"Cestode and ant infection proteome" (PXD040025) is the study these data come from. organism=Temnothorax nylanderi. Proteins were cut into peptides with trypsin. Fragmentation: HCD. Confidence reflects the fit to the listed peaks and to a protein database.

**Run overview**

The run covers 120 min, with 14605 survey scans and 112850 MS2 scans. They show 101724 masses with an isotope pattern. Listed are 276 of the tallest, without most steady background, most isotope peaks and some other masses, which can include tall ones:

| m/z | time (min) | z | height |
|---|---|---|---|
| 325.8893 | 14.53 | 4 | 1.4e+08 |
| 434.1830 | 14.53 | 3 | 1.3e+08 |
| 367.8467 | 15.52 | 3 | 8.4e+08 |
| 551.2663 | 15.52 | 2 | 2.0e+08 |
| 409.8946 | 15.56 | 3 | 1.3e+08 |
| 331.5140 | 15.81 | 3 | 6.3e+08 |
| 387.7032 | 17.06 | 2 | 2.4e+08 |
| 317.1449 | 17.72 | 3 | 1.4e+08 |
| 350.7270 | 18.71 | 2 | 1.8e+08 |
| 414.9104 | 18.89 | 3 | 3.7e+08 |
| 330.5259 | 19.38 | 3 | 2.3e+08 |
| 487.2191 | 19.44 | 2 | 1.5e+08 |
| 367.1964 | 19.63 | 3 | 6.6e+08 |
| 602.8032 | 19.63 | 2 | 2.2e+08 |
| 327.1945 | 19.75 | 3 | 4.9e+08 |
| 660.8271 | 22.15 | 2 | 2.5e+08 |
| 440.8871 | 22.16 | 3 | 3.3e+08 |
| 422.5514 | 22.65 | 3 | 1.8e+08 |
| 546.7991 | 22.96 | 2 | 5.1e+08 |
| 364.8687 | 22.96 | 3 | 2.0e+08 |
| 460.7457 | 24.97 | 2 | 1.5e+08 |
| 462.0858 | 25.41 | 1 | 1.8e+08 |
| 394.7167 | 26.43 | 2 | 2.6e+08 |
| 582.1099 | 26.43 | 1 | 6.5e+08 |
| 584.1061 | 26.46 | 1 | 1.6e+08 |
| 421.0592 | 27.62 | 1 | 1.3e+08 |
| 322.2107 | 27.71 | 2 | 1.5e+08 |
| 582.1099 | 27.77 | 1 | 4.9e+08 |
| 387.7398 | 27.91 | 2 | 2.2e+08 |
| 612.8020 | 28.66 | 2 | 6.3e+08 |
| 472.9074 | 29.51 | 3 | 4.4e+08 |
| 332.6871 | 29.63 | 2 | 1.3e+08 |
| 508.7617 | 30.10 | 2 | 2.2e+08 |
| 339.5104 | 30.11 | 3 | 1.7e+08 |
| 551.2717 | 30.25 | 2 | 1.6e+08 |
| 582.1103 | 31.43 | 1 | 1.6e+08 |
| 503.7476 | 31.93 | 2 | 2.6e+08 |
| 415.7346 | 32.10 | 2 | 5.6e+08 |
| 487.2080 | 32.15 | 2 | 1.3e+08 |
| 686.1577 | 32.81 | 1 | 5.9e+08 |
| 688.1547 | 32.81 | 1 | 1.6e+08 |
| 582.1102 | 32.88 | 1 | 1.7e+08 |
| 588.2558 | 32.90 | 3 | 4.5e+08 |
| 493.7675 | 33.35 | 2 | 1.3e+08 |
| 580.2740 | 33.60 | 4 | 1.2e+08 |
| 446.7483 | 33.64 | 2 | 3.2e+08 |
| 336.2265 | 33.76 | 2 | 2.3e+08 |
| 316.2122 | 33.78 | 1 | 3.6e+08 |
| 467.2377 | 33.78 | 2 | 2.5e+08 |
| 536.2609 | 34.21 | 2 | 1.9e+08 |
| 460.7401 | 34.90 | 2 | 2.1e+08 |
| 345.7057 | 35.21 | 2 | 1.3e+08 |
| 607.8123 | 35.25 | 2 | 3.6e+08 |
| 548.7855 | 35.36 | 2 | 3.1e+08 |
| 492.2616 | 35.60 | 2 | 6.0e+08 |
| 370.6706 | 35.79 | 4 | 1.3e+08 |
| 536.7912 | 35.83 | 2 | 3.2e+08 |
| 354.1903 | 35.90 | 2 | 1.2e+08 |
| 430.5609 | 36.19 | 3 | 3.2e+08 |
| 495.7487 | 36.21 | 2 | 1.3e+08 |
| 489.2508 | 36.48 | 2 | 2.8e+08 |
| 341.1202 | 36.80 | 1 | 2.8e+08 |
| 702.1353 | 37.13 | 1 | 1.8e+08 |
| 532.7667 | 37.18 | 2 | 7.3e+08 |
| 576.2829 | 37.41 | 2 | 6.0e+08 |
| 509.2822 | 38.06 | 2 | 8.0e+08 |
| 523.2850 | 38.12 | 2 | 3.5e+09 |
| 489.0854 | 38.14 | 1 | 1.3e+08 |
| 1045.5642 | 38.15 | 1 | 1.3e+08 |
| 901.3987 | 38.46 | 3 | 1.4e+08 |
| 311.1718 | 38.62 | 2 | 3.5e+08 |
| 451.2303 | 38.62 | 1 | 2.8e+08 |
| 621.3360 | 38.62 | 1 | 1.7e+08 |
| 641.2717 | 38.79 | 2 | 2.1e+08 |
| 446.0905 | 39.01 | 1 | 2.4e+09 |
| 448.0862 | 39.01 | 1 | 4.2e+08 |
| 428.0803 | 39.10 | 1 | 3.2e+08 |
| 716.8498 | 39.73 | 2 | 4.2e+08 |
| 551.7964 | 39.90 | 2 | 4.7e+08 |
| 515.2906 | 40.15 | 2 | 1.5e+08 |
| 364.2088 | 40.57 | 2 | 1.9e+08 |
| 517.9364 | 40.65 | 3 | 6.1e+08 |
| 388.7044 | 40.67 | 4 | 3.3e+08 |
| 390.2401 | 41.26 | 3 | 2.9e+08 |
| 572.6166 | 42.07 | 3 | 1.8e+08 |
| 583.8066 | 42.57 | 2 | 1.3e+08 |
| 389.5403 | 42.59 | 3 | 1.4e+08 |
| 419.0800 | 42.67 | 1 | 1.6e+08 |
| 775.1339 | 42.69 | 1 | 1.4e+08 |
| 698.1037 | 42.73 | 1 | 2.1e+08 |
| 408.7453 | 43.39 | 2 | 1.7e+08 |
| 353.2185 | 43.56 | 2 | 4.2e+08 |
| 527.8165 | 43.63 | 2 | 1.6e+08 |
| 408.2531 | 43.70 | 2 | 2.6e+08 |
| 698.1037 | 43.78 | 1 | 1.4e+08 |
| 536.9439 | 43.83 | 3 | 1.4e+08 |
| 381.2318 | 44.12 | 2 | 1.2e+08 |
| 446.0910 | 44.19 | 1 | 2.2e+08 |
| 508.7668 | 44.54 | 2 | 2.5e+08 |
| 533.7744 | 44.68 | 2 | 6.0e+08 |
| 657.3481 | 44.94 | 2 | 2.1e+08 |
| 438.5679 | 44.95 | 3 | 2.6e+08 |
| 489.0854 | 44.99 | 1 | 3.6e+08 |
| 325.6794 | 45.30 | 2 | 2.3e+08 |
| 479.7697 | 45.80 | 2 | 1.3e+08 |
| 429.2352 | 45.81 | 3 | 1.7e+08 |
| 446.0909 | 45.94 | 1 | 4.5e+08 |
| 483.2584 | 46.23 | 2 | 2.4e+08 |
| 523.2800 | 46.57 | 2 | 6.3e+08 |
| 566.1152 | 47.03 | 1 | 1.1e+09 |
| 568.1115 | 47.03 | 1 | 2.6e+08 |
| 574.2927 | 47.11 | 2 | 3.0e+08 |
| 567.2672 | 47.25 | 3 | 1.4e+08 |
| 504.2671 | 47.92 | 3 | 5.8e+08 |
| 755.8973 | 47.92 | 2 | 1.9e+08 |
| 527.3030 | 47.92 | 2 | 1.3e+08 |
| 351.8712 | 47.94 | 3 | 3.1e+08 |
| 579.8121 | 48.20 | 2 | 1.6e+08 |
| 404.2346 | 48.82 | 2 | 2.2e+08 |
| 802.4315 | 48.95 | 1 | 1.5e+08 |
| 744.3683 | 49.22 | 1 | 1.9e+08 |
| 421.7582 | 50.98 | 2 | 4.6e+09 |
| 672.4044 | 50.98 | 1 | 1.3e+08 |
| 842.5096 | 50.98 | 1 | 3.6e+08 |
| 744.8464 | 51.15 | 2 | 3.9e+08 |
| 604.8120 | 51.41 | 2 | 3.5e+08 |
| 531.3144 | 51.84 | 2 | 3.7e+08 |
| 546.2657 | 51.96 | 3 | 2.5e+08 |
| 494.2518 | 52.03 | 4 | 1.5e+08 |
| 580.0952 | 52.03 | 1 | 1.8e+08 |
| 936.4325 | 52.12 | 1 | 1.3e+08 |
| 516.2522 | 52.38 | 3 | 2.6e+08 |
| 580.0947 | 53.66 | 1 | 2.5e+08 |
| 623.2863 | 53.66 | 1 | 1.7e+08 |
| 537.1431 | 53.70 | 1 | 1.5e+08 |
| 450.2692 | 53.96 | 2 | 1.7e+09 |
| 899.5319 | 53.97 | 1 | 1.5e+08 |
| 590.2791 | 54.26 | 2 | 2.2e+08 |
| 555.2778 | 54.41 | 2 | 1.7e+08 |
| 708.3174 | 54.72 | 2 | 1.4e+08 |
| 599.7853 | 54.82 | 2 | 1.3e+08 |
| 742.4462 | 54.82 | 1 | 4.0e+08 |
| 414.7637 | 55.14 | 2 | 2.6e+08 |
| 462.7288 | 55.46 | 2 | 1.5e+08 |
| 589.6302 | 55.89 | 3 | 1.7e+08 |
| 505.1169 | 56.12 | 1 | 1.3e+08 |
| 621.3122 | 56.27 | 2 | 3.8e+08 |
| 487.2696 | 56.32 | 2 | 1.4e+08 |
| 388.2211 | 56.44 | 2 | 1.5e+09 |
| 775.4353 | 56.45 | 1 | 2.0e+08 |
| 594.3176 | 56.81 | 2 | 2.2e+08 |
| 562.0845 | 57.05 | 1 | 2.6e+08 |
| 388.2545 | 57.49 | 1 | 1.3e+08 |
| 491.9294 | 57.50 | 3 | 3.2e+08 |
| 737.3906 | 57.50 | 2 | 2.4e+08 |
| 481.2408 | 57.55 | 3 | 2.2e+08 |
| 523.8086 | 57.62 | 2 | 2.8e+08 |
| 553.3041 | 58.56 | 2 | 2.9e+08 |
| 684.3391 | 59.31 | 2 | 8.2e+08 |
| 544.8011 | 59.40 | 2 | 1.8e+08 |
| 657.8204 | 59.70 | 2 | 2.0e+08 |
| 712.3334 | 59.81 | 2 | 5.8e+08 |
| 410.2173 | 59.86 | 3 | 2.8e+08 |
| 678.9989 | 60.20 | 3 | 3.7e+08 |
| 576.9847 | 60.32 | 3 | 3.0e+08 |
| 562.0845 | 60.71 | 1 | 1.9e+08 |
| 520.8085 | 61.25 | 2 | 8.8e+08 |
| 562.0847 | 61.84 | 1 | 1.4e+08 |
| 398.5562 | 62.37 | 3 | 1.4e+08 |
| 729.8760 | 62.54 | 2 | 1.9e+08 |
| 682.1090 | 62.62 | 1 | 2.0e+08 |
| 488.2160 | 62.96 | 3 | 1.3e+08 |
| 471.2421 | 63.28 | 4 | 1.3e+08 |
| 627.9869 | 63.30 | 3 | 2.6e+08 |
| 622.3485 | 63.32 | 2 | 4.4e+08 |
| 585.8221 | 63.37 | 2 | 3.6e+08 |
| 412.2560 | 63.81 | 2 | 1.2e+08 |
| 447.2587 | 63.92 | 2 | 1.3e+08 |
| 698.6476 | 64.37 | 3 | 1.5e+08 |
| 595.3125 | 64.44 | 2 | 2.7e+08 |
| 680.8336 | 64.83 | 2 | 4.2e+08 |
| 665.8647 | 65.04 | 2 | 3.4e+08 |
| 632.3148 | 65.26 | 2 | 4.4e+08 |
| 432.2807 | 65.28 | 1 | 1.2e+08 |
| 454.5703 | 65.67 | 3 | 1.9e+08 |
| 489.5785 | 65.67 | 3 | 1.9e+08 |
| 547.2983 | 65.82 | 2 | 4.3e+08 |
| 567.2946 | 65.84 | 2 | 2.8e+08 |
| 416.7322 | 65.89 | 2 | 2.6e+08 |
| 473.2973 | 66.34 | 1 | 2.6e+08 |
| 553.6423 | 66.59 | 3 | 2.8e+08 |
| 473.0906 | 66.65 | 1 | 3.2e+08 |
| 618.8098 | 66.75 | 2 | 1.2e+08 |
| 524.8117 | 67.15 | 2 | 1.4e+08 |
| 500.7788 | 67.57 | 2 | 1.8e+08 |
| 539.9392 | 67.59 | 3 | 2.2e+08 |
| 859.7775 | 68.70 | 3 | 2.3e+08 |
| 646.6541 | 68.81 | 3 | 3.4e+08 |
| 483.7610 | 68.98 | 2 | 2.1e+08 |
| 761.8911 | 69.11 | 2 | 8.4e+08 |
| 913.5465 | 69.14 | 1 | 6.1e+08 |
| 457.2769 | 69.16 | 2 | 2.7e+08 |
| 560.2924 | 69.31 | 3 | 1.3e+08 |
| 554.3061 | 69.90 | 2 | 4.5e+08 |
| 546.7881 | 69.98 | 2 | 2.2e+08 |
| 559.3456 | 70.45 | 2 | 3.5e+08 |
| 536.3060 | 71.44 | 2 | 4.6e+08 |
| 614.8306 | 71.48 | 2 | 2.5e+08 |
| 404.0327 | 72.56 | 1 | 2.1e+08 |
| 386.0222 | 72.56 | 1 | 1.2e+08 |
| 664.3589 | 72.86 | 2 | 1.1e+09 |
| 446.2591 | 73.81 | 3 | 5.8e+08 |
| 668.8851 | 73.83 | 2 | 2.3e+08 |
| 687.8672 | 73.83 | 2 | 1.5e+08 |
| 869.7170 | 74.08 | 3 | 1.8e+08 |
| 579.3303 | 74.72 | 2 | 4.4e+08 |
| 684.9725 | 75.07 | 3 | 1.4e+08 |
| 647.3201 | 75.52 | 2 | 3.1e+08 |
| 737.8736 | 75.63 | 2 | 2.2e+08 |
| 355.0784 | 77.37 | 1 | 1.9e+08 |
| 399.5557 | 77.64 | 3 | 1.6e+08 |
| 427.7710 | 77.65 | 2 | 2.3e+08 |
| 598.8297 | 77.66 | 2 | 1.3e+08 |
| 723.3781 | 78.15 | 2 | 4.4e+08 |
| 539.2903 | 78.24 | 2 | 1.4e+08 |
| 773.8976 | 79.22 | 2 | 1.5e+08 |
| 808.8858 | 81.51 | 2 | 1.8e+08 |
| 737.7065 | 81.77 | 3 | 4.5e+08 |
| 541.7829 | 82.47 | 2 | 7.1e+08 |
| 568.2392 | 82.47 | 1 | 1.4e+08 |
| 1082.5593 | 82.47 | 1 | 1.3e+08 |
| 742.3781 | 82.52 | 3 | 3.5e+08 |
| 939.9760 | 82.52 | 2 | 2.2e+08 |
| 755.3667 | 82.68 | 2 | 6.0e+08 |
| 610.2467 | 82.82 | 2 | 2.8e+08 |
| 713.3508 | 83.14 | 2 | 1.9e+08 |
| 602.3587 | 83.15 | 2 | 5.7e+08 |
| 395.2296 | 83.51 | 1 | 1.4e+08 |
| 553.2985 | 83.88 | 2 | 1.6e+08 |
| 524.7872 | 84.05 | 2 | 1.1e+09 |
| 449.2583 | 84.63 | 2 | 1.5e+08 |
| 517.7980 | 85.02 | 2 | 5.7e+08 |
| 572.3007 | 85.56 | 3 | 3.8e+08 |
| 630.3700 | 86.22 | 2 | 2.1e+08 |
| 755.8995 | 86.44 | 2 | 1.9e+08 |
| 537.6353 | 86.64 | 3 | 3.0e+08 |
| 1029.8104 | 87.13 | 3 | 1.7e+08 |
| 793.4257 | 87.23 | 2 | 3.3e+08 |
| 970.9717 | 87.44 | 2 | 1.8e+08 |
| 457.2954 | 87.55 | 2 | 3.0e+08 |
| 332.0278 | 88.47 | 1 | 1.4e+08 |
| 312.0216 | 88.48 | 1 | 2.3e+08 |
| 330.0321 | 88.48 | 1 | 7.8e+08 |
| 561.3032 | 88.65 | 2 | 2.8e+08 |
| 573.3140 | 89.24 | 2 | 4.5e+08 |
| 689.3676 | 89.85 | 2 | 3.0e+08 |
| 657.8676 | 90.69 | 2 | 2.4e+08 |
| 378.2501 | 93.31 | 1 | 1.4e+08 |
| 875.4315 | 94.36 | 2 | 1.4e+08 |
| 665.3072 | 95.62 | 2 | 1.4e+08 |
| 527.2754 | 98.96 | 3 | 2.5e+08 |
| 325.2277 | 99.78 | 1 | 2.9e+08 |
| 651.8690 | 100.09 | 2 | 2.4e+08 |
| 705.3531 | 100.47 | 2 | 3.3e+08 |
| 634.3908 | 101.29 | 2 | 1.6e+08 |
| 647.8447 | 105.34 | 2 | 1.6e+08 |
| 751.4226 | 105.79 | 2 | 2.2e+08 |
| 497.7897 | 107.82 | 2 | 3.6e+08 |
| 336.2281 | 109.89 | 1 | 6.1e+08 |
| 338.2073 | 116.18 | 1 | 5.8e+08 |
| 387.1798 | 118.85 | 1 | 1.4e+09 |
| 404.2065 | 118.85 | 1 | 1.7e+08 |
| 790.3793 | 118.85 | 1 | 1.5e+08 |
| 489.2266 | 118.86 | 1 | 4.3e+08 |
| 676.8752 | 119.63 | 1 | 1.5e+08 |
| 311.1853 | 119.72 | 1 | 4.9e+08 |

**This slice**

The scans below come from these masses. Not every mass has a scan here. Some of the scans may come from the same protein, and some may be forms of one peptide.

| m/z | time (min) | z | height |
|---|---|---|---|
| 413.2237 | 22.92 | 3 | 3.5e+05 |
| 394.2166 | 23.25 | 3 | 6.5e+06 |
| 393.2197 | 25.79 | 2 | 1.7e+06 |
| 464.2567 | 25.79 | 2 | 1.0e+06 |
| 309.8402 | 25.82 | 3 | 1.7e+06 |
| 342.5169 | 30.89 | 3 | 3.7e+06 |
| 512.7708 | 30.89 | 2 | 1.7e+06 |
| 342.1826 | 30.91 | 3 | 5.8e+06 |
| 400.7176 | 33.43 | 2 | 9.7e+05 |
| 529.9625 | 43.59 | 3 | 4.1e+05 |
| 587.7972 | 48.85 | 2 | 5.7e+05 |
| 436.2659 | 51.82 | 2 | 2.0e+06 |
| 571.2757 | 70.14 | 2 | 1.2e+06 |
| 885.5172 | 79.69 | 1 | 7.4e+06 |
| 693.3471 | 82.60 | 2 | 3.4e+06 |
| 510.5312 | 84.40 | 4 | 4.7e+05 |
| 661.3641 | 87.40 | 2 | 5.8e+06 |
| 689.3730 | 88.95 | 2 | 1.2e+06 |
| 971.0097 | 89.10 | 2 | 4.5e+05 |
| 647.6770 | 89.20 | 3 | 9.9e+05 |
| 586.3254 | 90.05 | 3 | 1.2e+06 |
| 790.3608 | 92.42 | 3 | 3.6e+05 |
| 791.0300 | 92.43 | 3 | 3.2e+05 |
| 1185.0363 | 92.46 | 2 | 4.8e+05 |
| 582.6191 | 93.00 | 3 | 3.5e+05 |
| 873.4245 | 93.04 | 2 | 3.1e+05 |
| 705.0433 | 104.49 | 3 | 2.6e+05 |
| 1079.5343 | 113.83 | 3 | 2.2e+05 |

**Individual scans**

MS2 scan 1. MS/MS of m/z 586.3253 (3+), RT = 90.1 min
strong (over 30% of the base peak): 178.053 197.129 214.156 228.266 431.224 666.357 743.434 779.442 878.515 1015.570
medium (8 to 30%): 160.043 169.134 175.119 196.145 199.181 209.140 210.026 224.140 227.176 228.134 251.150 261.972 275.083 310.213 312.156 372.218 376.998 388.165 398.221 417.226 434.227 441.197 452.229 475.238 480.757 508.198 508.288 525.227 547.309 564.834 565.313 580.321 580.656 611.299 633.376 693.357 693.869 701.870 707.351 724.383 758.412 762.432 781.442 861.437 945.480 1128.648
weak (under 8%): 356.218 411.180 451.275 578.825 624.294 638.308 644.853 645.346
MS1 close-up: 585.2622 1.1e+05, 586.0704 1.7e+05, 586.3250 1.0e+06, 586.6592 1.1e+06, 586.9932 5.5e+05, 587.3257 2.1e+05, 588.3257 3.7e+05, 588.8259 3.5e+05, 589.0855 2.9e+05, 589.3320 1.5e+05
Marked peaks: y(1) (175.119); int. LL-CO (199.181); a(2) (214.156); b(2)-H2O (224.140); int. LL (227.176); int. LN (228.134); int. LH (251.150); int. NC[+57.0215] (275.083); int. LNC[+57.0215] (388.165); int. C[+57.0215]LH (411.180); b(7)-H2O(2+) (431.224); b(4)-H2O (451.275); y(3) (452.229); b(8)-H2O(2+) (480.757); y(8)(2+) (508.288); int. NC[+57.0215]LH (525.227); y(9)(2+) (564.834); y(4) (565.313); parent-H2O(3+) (580.321); parent-NH3(3+) (580.656); b(5)-H2O (611.299); y(10)(2+) (644.853); y(5) (666.357); y(11)-NH3(2+) (693.357); y(11)(2+) (701.870); b(6)-H2O (724.383); y(12)(2+) (758.412); y(6) (779.442); b(7)-H2O (861.437); y(7) (878.515); y(8) (1015.570); y(9) (1128.648)
Putative peptide: QLLNC[+57.0215]LHVITLYNR
Confidence: 99%

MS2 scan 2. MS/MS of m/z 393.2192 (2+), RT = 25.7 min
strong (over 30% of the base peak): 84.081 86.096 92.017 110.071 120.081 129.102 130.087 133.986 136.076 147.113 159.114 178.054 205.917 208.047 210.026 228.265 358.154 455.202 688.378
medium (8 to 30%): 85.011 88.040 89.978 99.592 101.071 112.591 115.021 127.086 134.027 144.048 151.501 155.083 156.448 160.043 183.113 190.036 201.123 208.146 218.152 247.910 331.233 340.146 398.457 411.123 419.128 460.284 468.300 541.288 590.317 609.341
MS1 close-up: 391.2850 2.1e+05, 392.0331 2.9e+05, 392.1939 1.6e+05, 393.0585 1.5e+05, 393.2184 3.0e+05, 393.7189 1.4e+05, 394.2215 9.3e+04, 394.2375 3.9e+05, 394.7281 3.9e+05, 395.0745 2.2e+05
Marked peaks: imm K-NH3 (84.081); imm L/I (86.096); imm H (110.071); a(2) (127.086); y(1)-H2O (129.102); y(1)-NH3 (130.087); imm Y (136.076); y(1) (147.113); b(2) (155.083); y(2)-NH3 (201.123); y(2) (218.152); y(3) (331.233); int. GYH (358.154); b(4) (455.202); y(4) (468.300); y(6) (688.378)
Putative peptide: PGYHLAK
Confidence: 99%

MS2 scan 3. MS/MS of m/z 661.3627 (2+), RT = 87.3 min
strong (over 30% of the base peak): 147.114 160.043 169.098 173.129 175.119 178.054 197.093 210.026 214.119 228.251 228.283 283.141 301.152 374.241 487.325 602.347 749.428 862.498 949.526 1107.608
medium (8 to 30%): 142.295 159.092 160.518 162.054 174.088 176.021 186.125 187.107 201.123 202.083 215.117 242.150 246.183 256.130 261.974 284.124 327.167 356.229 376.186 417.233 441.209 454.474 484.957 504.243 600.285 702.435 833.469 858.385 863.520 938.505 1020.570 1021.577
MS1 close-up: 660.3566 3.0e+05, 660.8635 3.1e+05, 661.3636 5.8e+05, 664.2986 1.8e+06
Marked peaks: y(1) (147.114); int. SI-CO (173.129); int. NS-CO (174.088); a(2) (186.125); b(2)-NH3 (197.093); int. SI (201.123); int. NS (202.083); b(2) (214.119); int. IQ (242.150); y(2) (246.183); b(3)-H2O (283.141); b(3)-NH3 (284.124); b(3) (301.152); y(3)-H2O (356.229); y(3) (374.241); int. IFD (376.186); b(5)-H2O (441.209); y(4) (487.325); int. FDIQ (504.243); y(5) (602.347); y(6) (749.428); y(7) (862.498); y(8) (949.526); y(9) (1020.570); y(9)+i (1021.577); y(10) (1107.608)
Putative peptide: VNSASIFDIQVK with an M+1 precursor
Confidence: 99%

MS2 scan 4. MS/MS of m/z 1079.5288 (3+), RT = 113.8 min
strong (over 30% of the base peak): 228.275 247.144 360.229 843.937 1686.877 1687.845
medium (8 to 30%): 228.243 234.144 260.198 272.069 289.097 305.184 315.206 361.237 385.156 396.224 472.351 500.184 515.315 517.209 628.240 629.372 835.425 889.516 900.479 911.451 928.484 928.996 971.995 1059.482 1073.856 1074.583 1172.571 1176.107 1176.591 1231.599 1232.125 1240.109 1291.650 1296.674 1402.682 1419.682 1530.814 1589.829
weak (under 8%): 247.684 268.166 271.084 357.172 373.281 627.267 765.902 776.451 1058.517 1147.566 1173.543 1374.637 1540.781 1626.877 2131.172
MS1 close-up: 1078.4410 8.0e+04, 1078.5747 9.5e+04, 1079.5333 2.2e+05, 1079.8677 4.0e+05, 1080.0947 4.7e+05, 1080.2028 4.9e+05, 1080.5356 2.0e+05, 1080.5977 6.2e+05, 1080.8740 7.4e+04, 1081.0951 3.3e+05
Marked peaks: y(2) (260.198); b(2)-H2O (271.084); b(2)-NH3 (272.069); b(2) (289.097); y(3) (373.281); b(3)-NH3 (385.156); y(4) (472.351); b(4)-NH3 (500.184); b(4) (517.209); b(5)-H2O (627.267); b(5)-NH3 (628.240); y(13)(2+) (765.902); y(16)(2+) (928.484); y(17)(2+) (971.995); parent-NH3(3+) (1073.856); y(20)(2+) (1147.566); y(21)(2+) (1176.107); y(22)-NH3(2+) (1231.599); y(22)(2+) (1240.109); y(23)(2+) (1296.674); y(13) (1530.814); y(14)-H2O (1626.877)
Putative peptide: QC[+57.0215]IDQIQGGFFSPNNPDEFRDIADVLLK
Confidence: 90%
Probable co-eluting peptide: VFLLPGIQGC[+57.0215]GQIFNPLASK, charge 2, m/z 1080.09; its peaks: y(2) (234.144); b(2) (247.144); y(3) (305.184); b(3) (360.229); y(8) (889.516); y(12) (1291.650); y(16) (1686.877)

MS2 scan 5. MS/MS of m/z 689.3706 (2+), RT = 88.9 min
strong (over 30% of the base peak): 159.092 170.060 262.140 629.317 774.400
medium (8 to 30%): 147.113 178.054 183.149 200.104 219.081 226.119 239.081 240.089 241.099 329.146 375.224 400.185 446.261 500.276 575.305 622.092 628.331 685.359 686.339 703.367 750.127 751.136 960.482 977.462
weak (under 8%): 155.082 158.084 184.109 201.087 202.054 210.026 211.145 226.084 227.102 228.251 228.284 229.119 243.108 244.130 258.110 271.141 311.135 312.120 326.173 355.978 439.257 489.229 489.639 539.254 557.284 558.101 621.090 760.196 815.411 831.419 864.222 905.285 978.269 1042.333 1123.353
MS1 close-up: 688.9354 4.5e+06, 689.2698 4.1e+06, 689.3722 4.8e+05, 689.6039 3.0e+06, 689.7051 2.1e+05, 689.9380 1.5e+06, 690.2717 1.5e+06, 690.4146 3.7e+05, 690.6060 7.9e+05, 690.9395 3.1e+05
Marked peaks: none
Putative peptide: no reliable match

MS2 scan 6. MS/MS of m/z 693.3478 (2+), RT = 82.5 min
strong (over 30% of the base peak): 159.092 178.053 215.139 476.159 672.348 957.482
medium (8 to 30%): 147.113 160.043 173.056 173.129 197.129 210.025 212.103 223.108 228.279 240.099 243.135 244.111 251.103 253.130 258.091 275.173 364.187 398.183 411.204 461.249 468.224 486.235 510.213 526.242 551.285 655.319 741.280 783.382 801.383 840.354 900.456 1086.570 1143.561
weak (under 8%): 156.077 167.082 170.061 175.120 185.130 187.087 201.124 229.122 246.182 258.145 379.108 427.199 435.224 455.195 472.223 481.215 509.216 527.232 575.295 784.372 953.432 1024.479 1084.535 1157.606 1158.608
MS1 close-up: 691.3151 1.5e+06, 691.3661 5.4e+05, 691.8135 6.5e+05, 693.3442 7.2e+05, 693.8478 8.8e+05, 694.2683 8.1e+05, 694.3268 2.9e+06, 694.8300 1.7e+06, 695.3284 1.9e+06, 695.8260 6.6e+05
Marked peaks: y(1) (147.113); imm W (159.092); int. PN (212.103); a(2) (215.139); b(2) (243.135); int. WG (244.111); y(2)-NH3 (258.145); y(2) (275.173); int. PNW (398.183); b(3)-H2O (411.204); y(3) (461.249); b(4)-H2O (468.224); int. WGVE (472.223); b(4) (486.235); int. PNWQ (526.242); y(4) (575.295); y(5)-NH3 (655.319); y(5) (672.348); y(6)-H2O (783.382); y(6)-NH3 (784.372); y(6) (801.383); y(7) (900.456); y(8) (957.482); y(9) (1143.561)
Putative peptide: EIWGVEPNWQK
Confidence: 99%

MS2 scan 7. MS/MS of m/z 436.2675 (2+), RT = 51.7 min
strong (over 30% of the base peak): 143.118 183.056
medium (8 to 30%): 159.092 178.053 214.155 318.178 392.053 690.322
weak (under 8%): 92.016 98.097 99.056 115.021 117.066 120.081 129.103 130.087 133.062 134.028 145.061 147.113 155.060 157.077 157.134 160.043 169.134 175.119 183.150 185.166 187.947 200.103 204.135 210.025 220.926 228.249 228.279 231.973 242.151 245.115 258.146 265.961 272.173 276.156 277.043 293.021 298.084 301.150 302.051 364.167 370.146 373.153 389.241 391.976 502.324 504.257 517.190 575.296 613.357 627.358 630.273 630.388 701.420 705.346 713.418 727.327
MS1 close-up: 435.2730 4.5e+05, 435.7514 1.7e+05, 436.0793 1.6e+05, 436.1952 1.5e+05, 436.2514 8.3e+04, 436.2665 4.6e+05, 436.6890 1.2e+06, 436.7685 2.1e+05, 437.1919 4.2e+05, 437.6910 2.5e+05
Marked peaks: y(1)-H2O (129.103); y(1)-NH3 (130.087); a(1) (143.118); y(1) (147.113); a(2) (214.155); b(2) (242.151); y(2)-H2O (258.146); y(2) (276.156); y(3) (389.241); y(4) (502.324); y(5)-NH3 (613.357); y(5) (630.388); y(6) (701.420)
Putative peptide: [+57.0215]-LAQILEK
Confidence: 75%

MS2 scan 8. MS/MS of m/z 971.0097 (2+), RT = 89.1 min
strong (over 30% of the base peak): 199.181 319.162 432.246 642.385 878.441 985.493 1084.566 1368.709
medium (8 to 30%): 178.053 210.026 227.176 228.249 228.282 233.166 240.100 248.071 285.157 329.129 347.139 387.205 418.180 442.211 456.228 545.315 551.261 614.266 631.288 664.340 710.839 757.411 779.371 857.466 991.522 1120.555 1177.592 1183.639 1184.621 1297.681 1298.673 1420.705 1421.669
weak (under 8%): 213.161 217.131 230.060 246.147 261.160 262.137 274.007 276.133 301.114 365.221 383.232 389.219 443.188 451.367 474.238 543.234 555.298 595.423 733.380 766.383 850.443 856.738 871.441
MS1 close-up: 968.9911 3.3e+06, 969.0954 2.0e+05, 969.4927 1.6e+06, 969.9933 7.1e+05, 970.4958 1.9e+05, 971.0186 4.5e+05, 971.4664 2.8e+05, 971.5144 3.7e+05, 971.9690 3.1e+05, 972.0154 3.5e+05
Marked peaks: a(2) (199.181); b(2) (227.176); int. C[+57.0215]S-H2O (230.060); int. C[+57.0215]S (248.071); y(2) (262.137); int. VAN (285.157); y(3) (319.162); int. C[+57.0215]SV-H2O (329.129); int. C[+57.0215]SV (347.139); b(3) (387.205); int. C[+57.0215]SVA (418.180); y(4) (432.246); int. VNND (443.188); b(4)-H2O (456.228); b(4) (474.238); b(5)-H2O (555.298); y(6) (642.385); y(7) (757.411); b(8) (857.466); y(8) (871.441); y(9) (985.493); y(10) (1084.566); y(11) (1183.639); b(11) (1184.621); y(12) (1297.681); y(12)+i (1298.673); y(13) (1368.709)
Putative peptide: LIC[+57.0215]SVANVVNNDPIIGDK
Confidence: 99%

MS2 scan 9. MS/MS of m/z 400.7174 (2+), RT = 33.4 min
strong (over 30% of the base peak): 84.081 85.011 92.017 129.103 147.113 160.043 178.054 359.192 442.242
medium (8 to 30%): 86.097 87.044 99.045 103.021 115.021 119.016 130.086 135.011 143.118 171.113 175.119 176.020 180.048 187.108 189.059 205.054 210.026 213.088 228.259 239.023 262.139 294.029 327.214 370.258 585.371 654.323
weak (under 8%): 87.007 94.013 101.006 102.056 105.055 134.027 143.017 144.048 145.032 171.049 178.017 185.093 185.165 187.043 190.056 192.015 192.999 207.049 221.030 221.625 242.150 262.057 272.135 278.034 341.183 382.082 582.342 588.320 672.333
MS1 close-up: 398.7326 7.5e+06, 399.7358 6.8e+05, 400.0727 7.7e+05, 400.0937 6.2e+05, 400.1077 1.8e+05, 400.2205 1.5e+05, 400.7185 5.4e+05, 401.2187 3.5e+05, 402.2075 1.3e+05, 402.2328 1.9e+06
Marked peaks: none
Putative peptide: unassigned

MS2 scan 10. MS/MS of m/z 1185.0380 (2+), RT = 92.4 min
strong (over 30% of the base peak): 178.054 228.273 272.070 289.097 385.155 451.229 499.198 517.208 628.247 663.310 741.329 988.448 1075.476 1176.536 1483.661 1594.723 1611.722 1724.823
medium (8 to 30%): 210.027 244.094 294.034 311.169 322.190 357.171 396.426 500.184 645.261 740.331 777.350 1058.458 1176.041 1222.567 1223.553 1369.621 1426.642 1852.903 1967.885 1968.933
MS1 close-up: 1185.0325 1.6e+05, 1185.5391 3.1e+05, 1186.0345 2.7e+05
Compared with scan 4, the neutral mass is about 867.50 Da lighter. The peaks in common include scan 4's b(2) and b(4). Moved by the same mass: scan 4's y(13) to 663.310 (y(5) here).
Marked peaks: int. DQ (244.094); b(2)-NH3 (272.070); b(2) (289.097); y(2) (322.190); b(3)-NH3 (385.155); y(3) (451.229); b(4)-H2O (499.198); b(4)-NH3 (500.184); b(4) (517.208); b(5)-NH3 (628.247); b(5) (645.261); y(5) (663.310); b(6)-H2O (740.331); b(6)-NH3 (741.329); y(6) (777.350); y(8) (988.448); y(9)-NH3 (1058.458); y(9) (1075.476); parent-H2O(2+) (1176.041); parent-NH3(2+) (1176.536); y(10) (1222.567); y(11) (1369.621); y(12) (1426.642); y(13) (1483.661); y(14) (1611.722); y(15) (1724.823); y(17) (1967.885)
Putative peptide: QC[+57.0215]IDQIQGGFFSPNNPDEFR
Confidence: 99%

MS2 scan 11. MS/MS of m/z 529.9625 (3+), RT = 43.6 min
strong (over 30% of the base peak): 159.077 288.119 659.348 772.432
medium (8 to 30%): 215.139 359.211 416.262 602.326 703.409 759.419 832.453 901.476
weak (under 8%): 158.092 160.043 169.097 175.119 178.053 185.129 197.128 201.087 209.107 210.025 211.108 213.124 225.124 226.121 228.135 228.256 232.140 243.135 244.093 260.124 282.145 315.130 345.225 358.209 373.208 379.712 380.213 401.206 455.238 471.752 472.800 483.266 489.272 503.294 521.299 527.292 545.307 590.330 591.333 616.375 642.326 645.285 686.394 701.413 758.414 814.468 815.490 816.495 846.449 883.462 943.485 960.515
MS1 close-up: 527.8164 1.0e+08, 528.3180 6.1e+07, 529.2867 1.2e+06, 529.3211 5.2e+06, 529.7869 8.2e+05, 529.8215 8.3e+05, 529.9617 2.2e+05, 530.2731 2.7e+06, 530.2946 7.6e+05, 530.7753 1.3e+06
Marked peaks: none
Putative peptide: not identified

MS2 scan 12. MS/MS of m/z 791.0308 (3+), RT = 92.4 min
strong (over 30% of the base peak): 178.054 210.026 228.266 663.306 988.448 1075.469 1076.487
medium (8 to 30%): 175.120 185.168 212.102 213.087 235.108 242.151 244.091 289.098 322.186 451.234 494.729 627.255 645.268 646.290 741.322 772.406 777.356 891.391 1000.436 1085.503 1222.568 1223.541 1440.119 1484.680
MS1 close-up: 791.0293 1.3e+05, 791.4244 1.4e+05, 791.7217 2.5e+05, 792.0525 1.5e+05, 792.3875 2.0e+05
Marked peaks: y(1) (175.120); int. PN (212.102); int. PD (213.087); int. FS (235.108); int. QI (242.151); int. DQ (244.091); b(2) (289.098); y(2) (322.186); y(3) (451.234); y(8)(2+) (494.729); b(5)-H2O (627.255); b(5) (645.268); y(5)-NH3 (646.290); y(5) (663.306); b(6)-NH3 (741.322); y(6) (777.356); y(7) (891.391); y(8) (988.448); b(9) (1000.436); y(9) (1075.469); y(10) (1222.568)
Putative peptide: QC[+57.0215]IDQIQGGFFSPNNPDEFR with an M+2 precursor
Confidence: 99%

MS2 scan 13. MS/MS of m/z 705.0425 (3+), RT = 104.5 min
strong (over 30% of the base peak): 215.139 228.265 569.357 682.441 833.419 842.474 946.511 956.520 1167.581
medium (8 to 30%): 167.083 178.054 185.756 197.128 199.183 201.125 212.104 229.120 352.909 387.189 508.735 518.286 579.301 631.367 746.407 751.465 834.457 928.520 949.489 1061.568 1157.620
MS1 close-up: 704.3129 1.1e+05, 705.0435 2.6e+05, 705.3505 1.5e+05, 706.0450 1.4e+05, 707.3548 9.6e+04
Marked peaks: int. LS (201.125); int. NP (212.104); int. DI (229.120); y(3)-H2O (387.189); y(4) (518.286); b(4) (569.357); y(10)(2+) (579.301); y(5) (631.367); b(5) (682.441); y(6) (746.407); y(7) (833.419); b(6) (842.474); a(7) (928.520); y(8) (946.511); b(7) (956.520); y(10) (1157.620)
Putative peptide: RWLLLC[+57.0215]NPNLSDIIEEK
Confidence: 99%

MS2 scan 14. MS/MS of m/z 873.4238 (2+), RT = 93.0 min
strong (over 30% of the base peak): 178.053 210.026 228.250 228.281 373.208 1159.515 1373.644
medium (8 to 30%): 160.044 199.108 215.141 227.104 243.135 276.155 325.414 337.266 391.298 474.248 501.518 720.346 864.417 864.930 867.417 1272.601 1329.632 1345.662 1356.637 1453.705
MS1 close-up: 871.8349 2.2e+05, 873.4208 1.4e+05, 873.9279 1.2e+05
Marked peaks: y(2) (276.155); y(3) (373.208); y(4) (474.248); parent-H2O(2+) (864.417); b(7) (867.417); b(9) (1159.515); b(10) (1272.601); b(11)-NH3 (1356.637); b(11) (1373.644)
Putative peptide: DSVFRDFYELTPEK
Confidence: 90%

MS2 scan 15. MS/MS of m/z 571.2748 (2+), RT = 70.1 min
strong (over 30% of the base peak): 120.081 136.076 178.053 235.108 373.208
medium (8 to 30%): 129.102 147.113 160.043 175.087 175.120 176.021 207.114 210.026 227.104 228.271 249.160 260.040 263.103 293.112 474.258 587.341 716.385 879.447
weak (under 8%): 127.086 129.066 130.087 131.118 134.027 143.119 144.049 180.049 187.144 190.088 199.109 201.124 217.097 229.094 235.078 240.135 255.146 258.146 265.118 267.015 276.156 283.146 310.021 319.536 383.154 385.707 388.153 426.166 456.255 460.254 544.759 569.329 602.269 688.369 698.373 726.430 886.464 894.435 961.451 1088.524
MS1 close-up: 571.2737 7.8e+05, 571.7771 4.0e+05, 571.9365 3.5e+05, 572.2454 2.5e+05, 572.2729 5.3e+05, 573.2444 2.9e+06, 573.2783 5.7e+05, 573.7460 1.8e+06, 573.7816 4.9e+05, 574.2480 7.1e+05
Against scan 14, this peptide measures about 604.30 Da lighter. Recurring here: scan 14's y(2), y(3) and y(4).
Marked peaks: imm F (120.081); y(1)-H2O (129.102); y(1)-NH3 (130.087); imm Y (136.076); y(1) (147.113); int. TP (199.109); int. PE (227.104); a(2) (235.108); y(2)-H2O (258.146); b(2) (263.103); int. YE-CO (265.118); y(2) (276.156); int. YE (293.112); y(3) (373.208); b(3) (426.166); y(4) (474.258); y(5)-H2O (569.329); y(5) (587.341); y(6)-H2O (698.373); y(6) (716.385); y(7) (879.447)
Putative peptide: DFYELTPEK
Confidence: 99%

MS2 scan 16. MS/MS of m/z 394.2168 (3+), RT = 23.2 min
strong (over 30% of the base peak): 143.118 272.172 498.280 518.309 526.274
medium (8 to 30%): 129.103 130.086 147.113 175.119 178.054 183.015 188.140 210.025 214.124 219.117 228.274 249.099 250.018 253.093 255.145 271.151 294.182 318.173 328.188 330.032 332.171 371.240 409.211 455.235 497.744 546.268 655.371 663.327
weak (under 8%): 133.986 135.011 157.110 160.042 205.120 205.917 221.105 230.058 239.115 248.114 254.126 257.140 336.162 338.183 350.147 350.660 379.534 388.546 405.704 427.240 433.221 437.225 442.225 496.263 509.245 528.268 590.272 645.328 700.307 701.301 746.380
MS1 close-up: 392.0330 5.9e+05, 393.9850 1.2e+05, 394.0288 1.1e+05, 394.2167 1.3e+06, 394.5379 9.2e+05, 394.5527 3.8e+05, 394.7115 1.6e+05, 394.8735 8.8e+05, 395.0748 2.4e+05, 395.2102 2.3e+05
Marked peaks: y(1)-H2O (157.110); y(1) (175.119); b(4)-H2O(2+) (219.117); b(2)-NH3 (254.126); y(2)-NH3 (255.145); b(2) (271.151); y(2) (272.172); y(5)(2+) (328.188); b(6)(2+) (332.171); y(3) (371.240); parent-NH3(3+) (388.546); b(7)(2+) (405.704); a(4) (427.240); b(4)-H2O (437.225); b(4) (455.235); a(5) (498.280); b(5)-NH3 (509.245); y(4) (518.309); b(5) (526.274); b(6)-H2O (645.328); y(5) (655.371); b(6) (663.327)
Putative peptide: RNPSAHFVPR
Confidence: 99%

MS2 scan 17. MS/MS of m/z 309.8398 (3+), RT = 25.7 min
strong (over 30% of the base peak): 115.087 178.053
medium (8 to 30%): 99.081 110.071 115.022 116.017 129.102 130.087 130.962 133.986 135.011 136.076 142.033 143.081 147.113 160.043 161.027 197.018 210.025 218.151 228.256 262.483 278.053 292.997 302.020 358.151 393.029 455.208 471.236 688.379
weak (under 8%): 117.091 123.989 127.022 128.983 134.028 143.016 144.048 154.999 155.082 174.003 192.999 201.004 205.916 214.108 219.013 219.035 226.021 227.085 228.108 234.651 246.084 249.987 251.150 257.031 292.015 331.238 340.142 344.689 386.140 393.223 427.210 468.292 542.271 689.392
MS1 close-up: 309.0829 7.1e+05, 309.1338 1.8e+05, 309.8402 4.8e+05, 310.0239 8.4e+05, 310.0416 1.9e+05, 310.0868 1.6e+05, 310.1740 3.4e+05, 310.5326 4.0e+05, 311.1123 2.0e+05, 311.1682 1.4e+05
Against scan 2, the neutral mass is about 142.07 Da heavier. The two peak together, so the shorter may have broken off the longer in the ion source. Recurring here: scan 2's y(1), y(2), y(3), y(4) and y(6).
Marked peaks: imm H (110.071); a(2) (115.087); y(1)-H2O (129.102); y(1)-NH3 (130.087); imm Y (136.076); b(2) (143.081); y(1) (147.113); y(2) (218.151); y(4)(2+) (234.651); y(7)(3+) (262.483); y(3) (331.238); y(6)(2+) (344.689); int. GYH (358.151); y(7)(2+) (393.223); int. PGYH (455.208); y(4) (468.292); int. GYHL (471.236); y(6) (688.379)
Putative peptide: AAPGYHLAK
Confidence: 99%

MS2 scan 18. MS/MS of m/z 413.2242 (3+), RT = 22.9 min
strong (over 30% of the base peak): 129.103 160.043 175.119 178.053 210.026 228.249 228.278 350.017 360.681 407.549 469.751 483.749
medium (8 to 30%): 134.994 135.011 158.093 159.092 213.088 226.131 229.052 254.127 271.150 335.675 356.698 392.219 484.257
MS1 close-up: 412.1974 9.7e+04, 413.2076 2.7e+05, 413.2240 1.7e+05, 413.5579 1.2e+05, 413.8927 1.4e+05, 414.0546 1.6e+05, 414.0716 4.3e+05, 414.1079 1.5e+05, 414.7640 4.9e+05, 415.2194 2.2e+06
Compared with scan 16, this peptide measures about 57.02 Da heavier. The peaks in common include that scan's b(2) and y(1). Shifted by that mass, divided by the ion's charge: that scan's b(6)(2+) to 360.681, y(5)(2+) to 356.698.
Marked peaks: y(1)-NH3 (158.093); y(1) (175.119); b(2)-NH3 (254.127); b(2) (271.150); y(5)(2+) (356.698); b(6)(2+) (360.681); y(6)(2+) (392.219); parent-NH3(3+) (407.549); b(8)(2+) (483.749); y(8)(2+) (484.257)
Putative peptide: RNPSAH[+57.0215]FVPR
Confidence: 90%

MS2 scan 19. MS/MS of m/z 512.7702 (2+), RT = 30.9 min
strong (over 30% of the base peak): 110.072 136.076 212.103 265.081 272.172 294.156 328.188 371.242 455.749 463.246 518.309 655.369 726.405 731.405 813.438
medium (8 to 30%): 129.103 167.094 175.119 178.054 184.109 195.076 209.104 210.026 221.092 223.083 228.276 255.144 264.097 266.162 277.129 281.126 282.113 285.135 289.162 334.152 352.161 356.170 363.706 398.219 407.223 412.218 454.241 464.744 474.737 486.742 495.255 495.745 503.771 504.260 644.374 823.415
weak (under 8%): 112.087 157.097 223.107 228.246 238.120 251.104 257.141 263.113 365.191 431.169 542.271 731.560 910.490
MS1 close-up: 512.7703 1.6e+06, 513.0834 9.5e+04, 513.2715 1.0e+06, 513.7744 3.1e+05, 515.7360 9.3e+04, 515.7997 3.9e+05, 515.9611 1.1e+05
Relative to scan 16, the neutral mass is about 156.10 Da lighter. Shared peaks include scan 16's y(1), y(2), y(3), y(4), y(5) and y(5)(2+).
Marked peaks: imm H (110.072); imm R-NH3 (112.087); y(1) (175.119); a(2) (184.109); b(2)-NH3 (195.076); int. AH (209.104); b(2) (212.103); y(2)-NH3 (255.144); int. HF-CO (257.141); y(2) (272.172); b(3)-H2O (281.126); int. HF (285.135); y(5)(2+) (328.188); b(4)-H2O (352.161); int. AHF (356.170); y(6)(2+) (363.706); y(3) (371.242); y(7)-H2O(2+) (398.219); y(7)(2+) (407.223); y(8)(2+) (455.749); parent-NH3(2+) (504.260); y(4) (518.309); y(5) (655.369); y(6) (726.405); y(7) (813.438); y(8) (910.490)
Putative peptide: NPSAHFVPR
Confidence: 99%

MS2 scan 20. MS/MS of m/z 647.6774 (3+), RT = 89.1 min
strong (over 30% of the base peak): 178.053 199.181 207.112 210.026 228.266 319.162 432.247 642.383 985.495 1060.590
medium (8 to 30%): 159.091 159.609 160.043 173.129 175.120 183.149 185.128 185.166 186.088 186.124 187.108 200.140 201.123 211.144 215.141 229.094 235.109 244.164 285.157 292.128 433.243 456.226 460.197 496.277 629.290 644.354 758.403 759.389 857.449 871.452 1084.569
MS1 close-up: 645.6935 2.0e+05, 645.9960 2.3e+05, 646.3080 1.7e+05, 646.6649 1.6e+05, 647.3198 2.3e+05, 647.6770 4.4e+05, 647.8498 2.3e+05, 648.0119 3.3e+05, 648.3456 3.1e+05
Same neutral mass as scan 8, in a different charge state and at about the same time. The peaks in common include scan 8's b(8), y(3), y(4), y(6), y(8), y(9) and y(10).
Marked peaks: a(2) (199.181); int. VAN (285.157); y(3) (319.162); y(4) (432.247); b(4)-H2O (456.226); int. PIIGD (496.277); y(6) (642.383); b(6) (644.354); b(8) (857.449); y(8) (871.452); y(9) (985.495); y(10) (1084.569)
Putative peptide: LIC[+57.0215]SVANVVNNDPIIGDK
Confidence: 90%

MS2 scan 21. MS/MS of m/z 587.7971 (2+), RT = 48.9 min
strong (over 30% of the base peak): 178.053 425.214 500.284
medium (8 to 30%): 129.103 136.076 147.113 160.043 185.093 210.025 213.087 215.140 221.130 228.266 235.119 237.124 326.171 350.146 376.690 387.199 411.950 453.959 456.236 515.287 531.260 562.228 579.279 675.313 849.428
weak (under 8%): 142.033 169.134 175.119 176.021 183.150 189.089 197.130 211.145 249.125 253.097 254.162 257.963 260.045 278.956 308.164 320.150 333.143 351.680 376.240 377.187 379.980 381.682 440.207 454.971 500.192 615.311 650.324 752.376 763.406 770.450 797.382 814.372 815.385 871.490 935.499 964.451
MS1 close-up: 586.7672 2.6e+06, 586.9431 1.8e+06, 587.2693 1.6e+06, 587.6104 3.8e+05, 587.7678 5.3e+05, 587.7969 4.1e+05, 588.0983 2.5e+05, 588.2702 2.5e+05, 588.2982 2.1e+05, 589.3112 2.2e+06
Marked peaks: a(2) (183.150); b(2) (211.145); y(5)(2+) (308.164); b(3) (326.171); int. DPH (350.146); y(6)(2+) (376.690); y(7)(2+) (425.214); y(4) (500.284); y(9)(2+) (531.260); int. PDPHD (562.228); parent-NH3(2+) (579.279); y(5) (615.311); b(6) (675.313); y(6) (752.376); y(7) (849.428); y(8) (964.451)
Putative peptide: LPDPHDPRDI
Confidence: 99%

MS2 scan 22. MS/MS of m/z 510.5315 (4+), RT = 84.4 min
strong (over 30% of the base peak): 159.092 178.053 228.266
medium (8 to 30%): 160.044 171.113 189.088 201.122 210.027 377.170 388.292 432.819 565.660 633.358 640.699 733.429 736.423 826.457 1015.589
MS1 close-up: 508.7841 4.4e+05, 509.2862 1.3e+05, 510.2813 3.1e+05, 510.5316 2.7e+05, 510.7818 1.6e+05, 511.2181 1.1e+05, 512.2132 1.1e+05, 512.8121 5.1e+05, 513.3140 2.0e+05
Marked peaks: imm W (159.092); b(2) (171.113); y(3) (388.292); y(10)(2+) (633.358); y(12)(2+) (733.429); y(13)(2+) (826.457); y(8) (1015.589)
Putative peptide: IGSEWTVHLEQLEQLKK with an M+1 precursor
Confidence: 90%

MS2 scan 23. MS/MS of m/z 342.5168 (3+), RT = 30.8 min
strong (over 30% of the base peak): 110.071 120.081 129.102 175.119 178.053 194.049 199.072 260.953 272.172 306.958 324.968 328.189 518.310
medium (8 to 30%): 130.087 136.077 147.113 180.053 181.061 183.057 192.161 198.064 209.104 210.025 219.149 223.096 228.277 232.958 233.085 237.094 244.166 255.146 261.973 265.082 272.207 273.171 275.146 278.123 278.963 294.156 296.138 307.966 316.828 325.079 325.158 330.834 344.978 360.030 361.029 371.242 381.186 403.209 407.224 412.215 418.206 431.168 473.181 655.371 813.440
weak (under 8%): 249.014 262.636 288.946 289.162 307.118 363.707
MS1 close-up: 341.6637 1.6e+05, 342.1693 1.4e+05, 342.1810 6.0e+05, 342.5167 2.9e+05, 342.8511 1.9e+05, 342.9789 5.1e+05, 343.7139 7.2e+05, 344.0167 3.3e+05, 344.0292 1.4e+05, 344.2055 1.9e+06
Marked peaks: imm H (110.071); imm F (120.081); y(1) (175.119); y(2)-NH3 (255.146); y(2) (272.172); int. SAH-H2O (278.123); int. SAH (296.138); y(5)(2+) (328.189); y(6)(2+) (363.707); y(3) (371.242); y(7)(2+) (407.224); y(4) (518.310); y(5) (655.371); y(7) (813.440)
Putative peptide: NPSAHFVPR with an M+1 precursor
Confidence: 99%

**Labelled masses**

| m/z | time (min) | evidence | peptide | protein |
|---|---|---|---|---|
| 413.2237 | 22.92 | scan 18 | RNPSAH[+57.0215]FVPR | Alpha-1,4 glucan phosphorylase (A0A6J1QHX1) |
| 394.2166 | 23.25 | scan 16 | RNPSAHFVPR | Alpha-1,4 glucan phosphorylase (A0A6J1QHX1) |
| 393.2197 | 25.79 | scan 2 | PGYHLAK | Alpha-1,4 glucan phosphorylase (A0A6J1QHX1) |
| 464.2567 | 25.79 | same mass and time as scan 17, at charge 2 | AAPGYHLAK | Alpha-1,4 glucan phosphorylase (A0A6J1QHX1) |
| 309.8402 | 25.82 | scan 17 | AAPGYHLAK | Alpha-1,4 glucan phosphorylase (A0A6J1QHX1) |
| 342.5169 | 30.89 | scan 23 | NPSAHFVPR with an M+1 precursor | Alpha-1,4 glucan phosphorylase (A0A6J1QHX1) |
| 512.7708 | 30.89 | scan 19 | NPSAHFVPR | Alpha-1,4 glucan phosphorylase (A0A6J1QHX1) |
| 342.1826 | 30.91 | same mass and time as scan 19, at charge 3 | NPSAHFVPR | Alpha-1,4 glucan phosphorylase (A0A6J1QHX1) |
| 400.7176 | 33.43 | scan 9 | unknown | - |
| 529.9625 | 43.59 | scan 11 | unknown | - |
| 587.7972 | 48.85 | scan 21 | LPDPHDPRDI | Alpha-1,4 glucan phosphorylase (A0A6J1QHX1) |
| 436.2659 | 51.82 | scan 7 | [+57.0215]-LAQILEK (uncertain) | Alpha-1,4 glucan phosphorylase (A0A6J1QHX1), if the peptide is right |
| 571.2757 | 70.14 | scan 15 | DFYELTPEK | Alpha-1,4 glucan phosphorylase (A0A6J1QHX1) |
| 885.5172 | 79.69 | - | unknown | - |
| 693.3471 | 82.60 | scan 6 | EIWGVEPNWQK | Alpha-1,4 glucan phosphorylase (A0A6J1QHX1) |
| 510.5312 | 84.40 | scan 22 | IGSEWTVHLEQLEQLKK with an M+1 precursor | Alpha-1,4 glucan phosphorylase (A0A6J1QHX1) |
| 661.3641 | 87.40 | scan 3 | VNSASIFDIQVK with an M+1 precursor | Alpha-1,4 glucan phosphorylase (A0A6J1QHX1) |
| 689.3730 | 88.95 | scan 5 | unknown | - |
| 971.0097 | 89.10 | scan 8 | LIC[+57.0215]SVANVVNNDPIIGDK | Alpha-1,4 glucan phosphorylase (A0A6J1QHX1) |
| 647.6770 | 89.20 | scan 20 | LIC[+57.0215]SVANVVNNDPIIGDK | Alpha-1,4 glucan phosphorylase (A0A6J1QHX1) |
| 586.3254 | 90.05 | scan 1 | QLLNC[+57.0215]LHVITLYNR | Alpha-1,4 glucan phosphorylase (A0A6J1QHX1) |
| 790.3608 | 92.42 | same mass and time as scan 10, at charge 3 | QC[+57.0215]IDQIQGGFFSPNNPDEFR | Alpha-1,4 glucan phosphorylase (A0A6J1QHX1) |
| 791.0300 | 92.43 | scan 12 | QC[+57.0215]IDQIQGGFFSPNNPDEFR with an M+2 precursor | Alpha-1,4 glucan phosphorylase (A0A6J1QHX1) |
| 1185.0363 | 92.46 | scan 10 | QC[+57.0215]IDQIQGGFFSPNNPDEFR | Alpha-1,4 glucan phosphorylase (A0A6J1QHX1) |
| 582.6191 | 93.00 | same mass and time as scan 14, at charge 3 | DSVFRDFYELTPEK | Alpha-1,4 glucan phosphorylase (A0A6J1QHX1) |
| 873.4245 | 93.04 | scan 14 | DSVFRDFYELTPEK | Alpha-1,4 glucan phosphorylase (A0A6J1QHX1) |
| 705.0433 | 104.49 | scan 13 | RWLLLC[+57.0215]NPNLSDIIEEK | Alpha-1,4 glucan phosphorylase (A0A6J1QHX1) |
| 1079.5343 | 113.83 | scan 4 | QC[+57.0215]IDQIQGGFFSPNNPDEFRDIADVLLK | Alpha-1,4 glucan phosphorylase (A0A6J1QHX1) |

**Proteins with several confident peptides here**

- Scans 1, 2, 3, 4, 6, 8, 10, 12, 13, 14, 15, 16, 17, 18, 19, 20, 21, 22 and 23: 15 peptides of Alpha-1,4 glucan phosphorylase (LOC112461106, A0A6J1QHX1, Temnothorax curvispinosus). These scans cover residues 466-479, 491-524, 558-569, 577-590, 593-602, 610-618, 623-640, 741-768 and 824-844 of its 844 residues. Scan 7 may belong here too.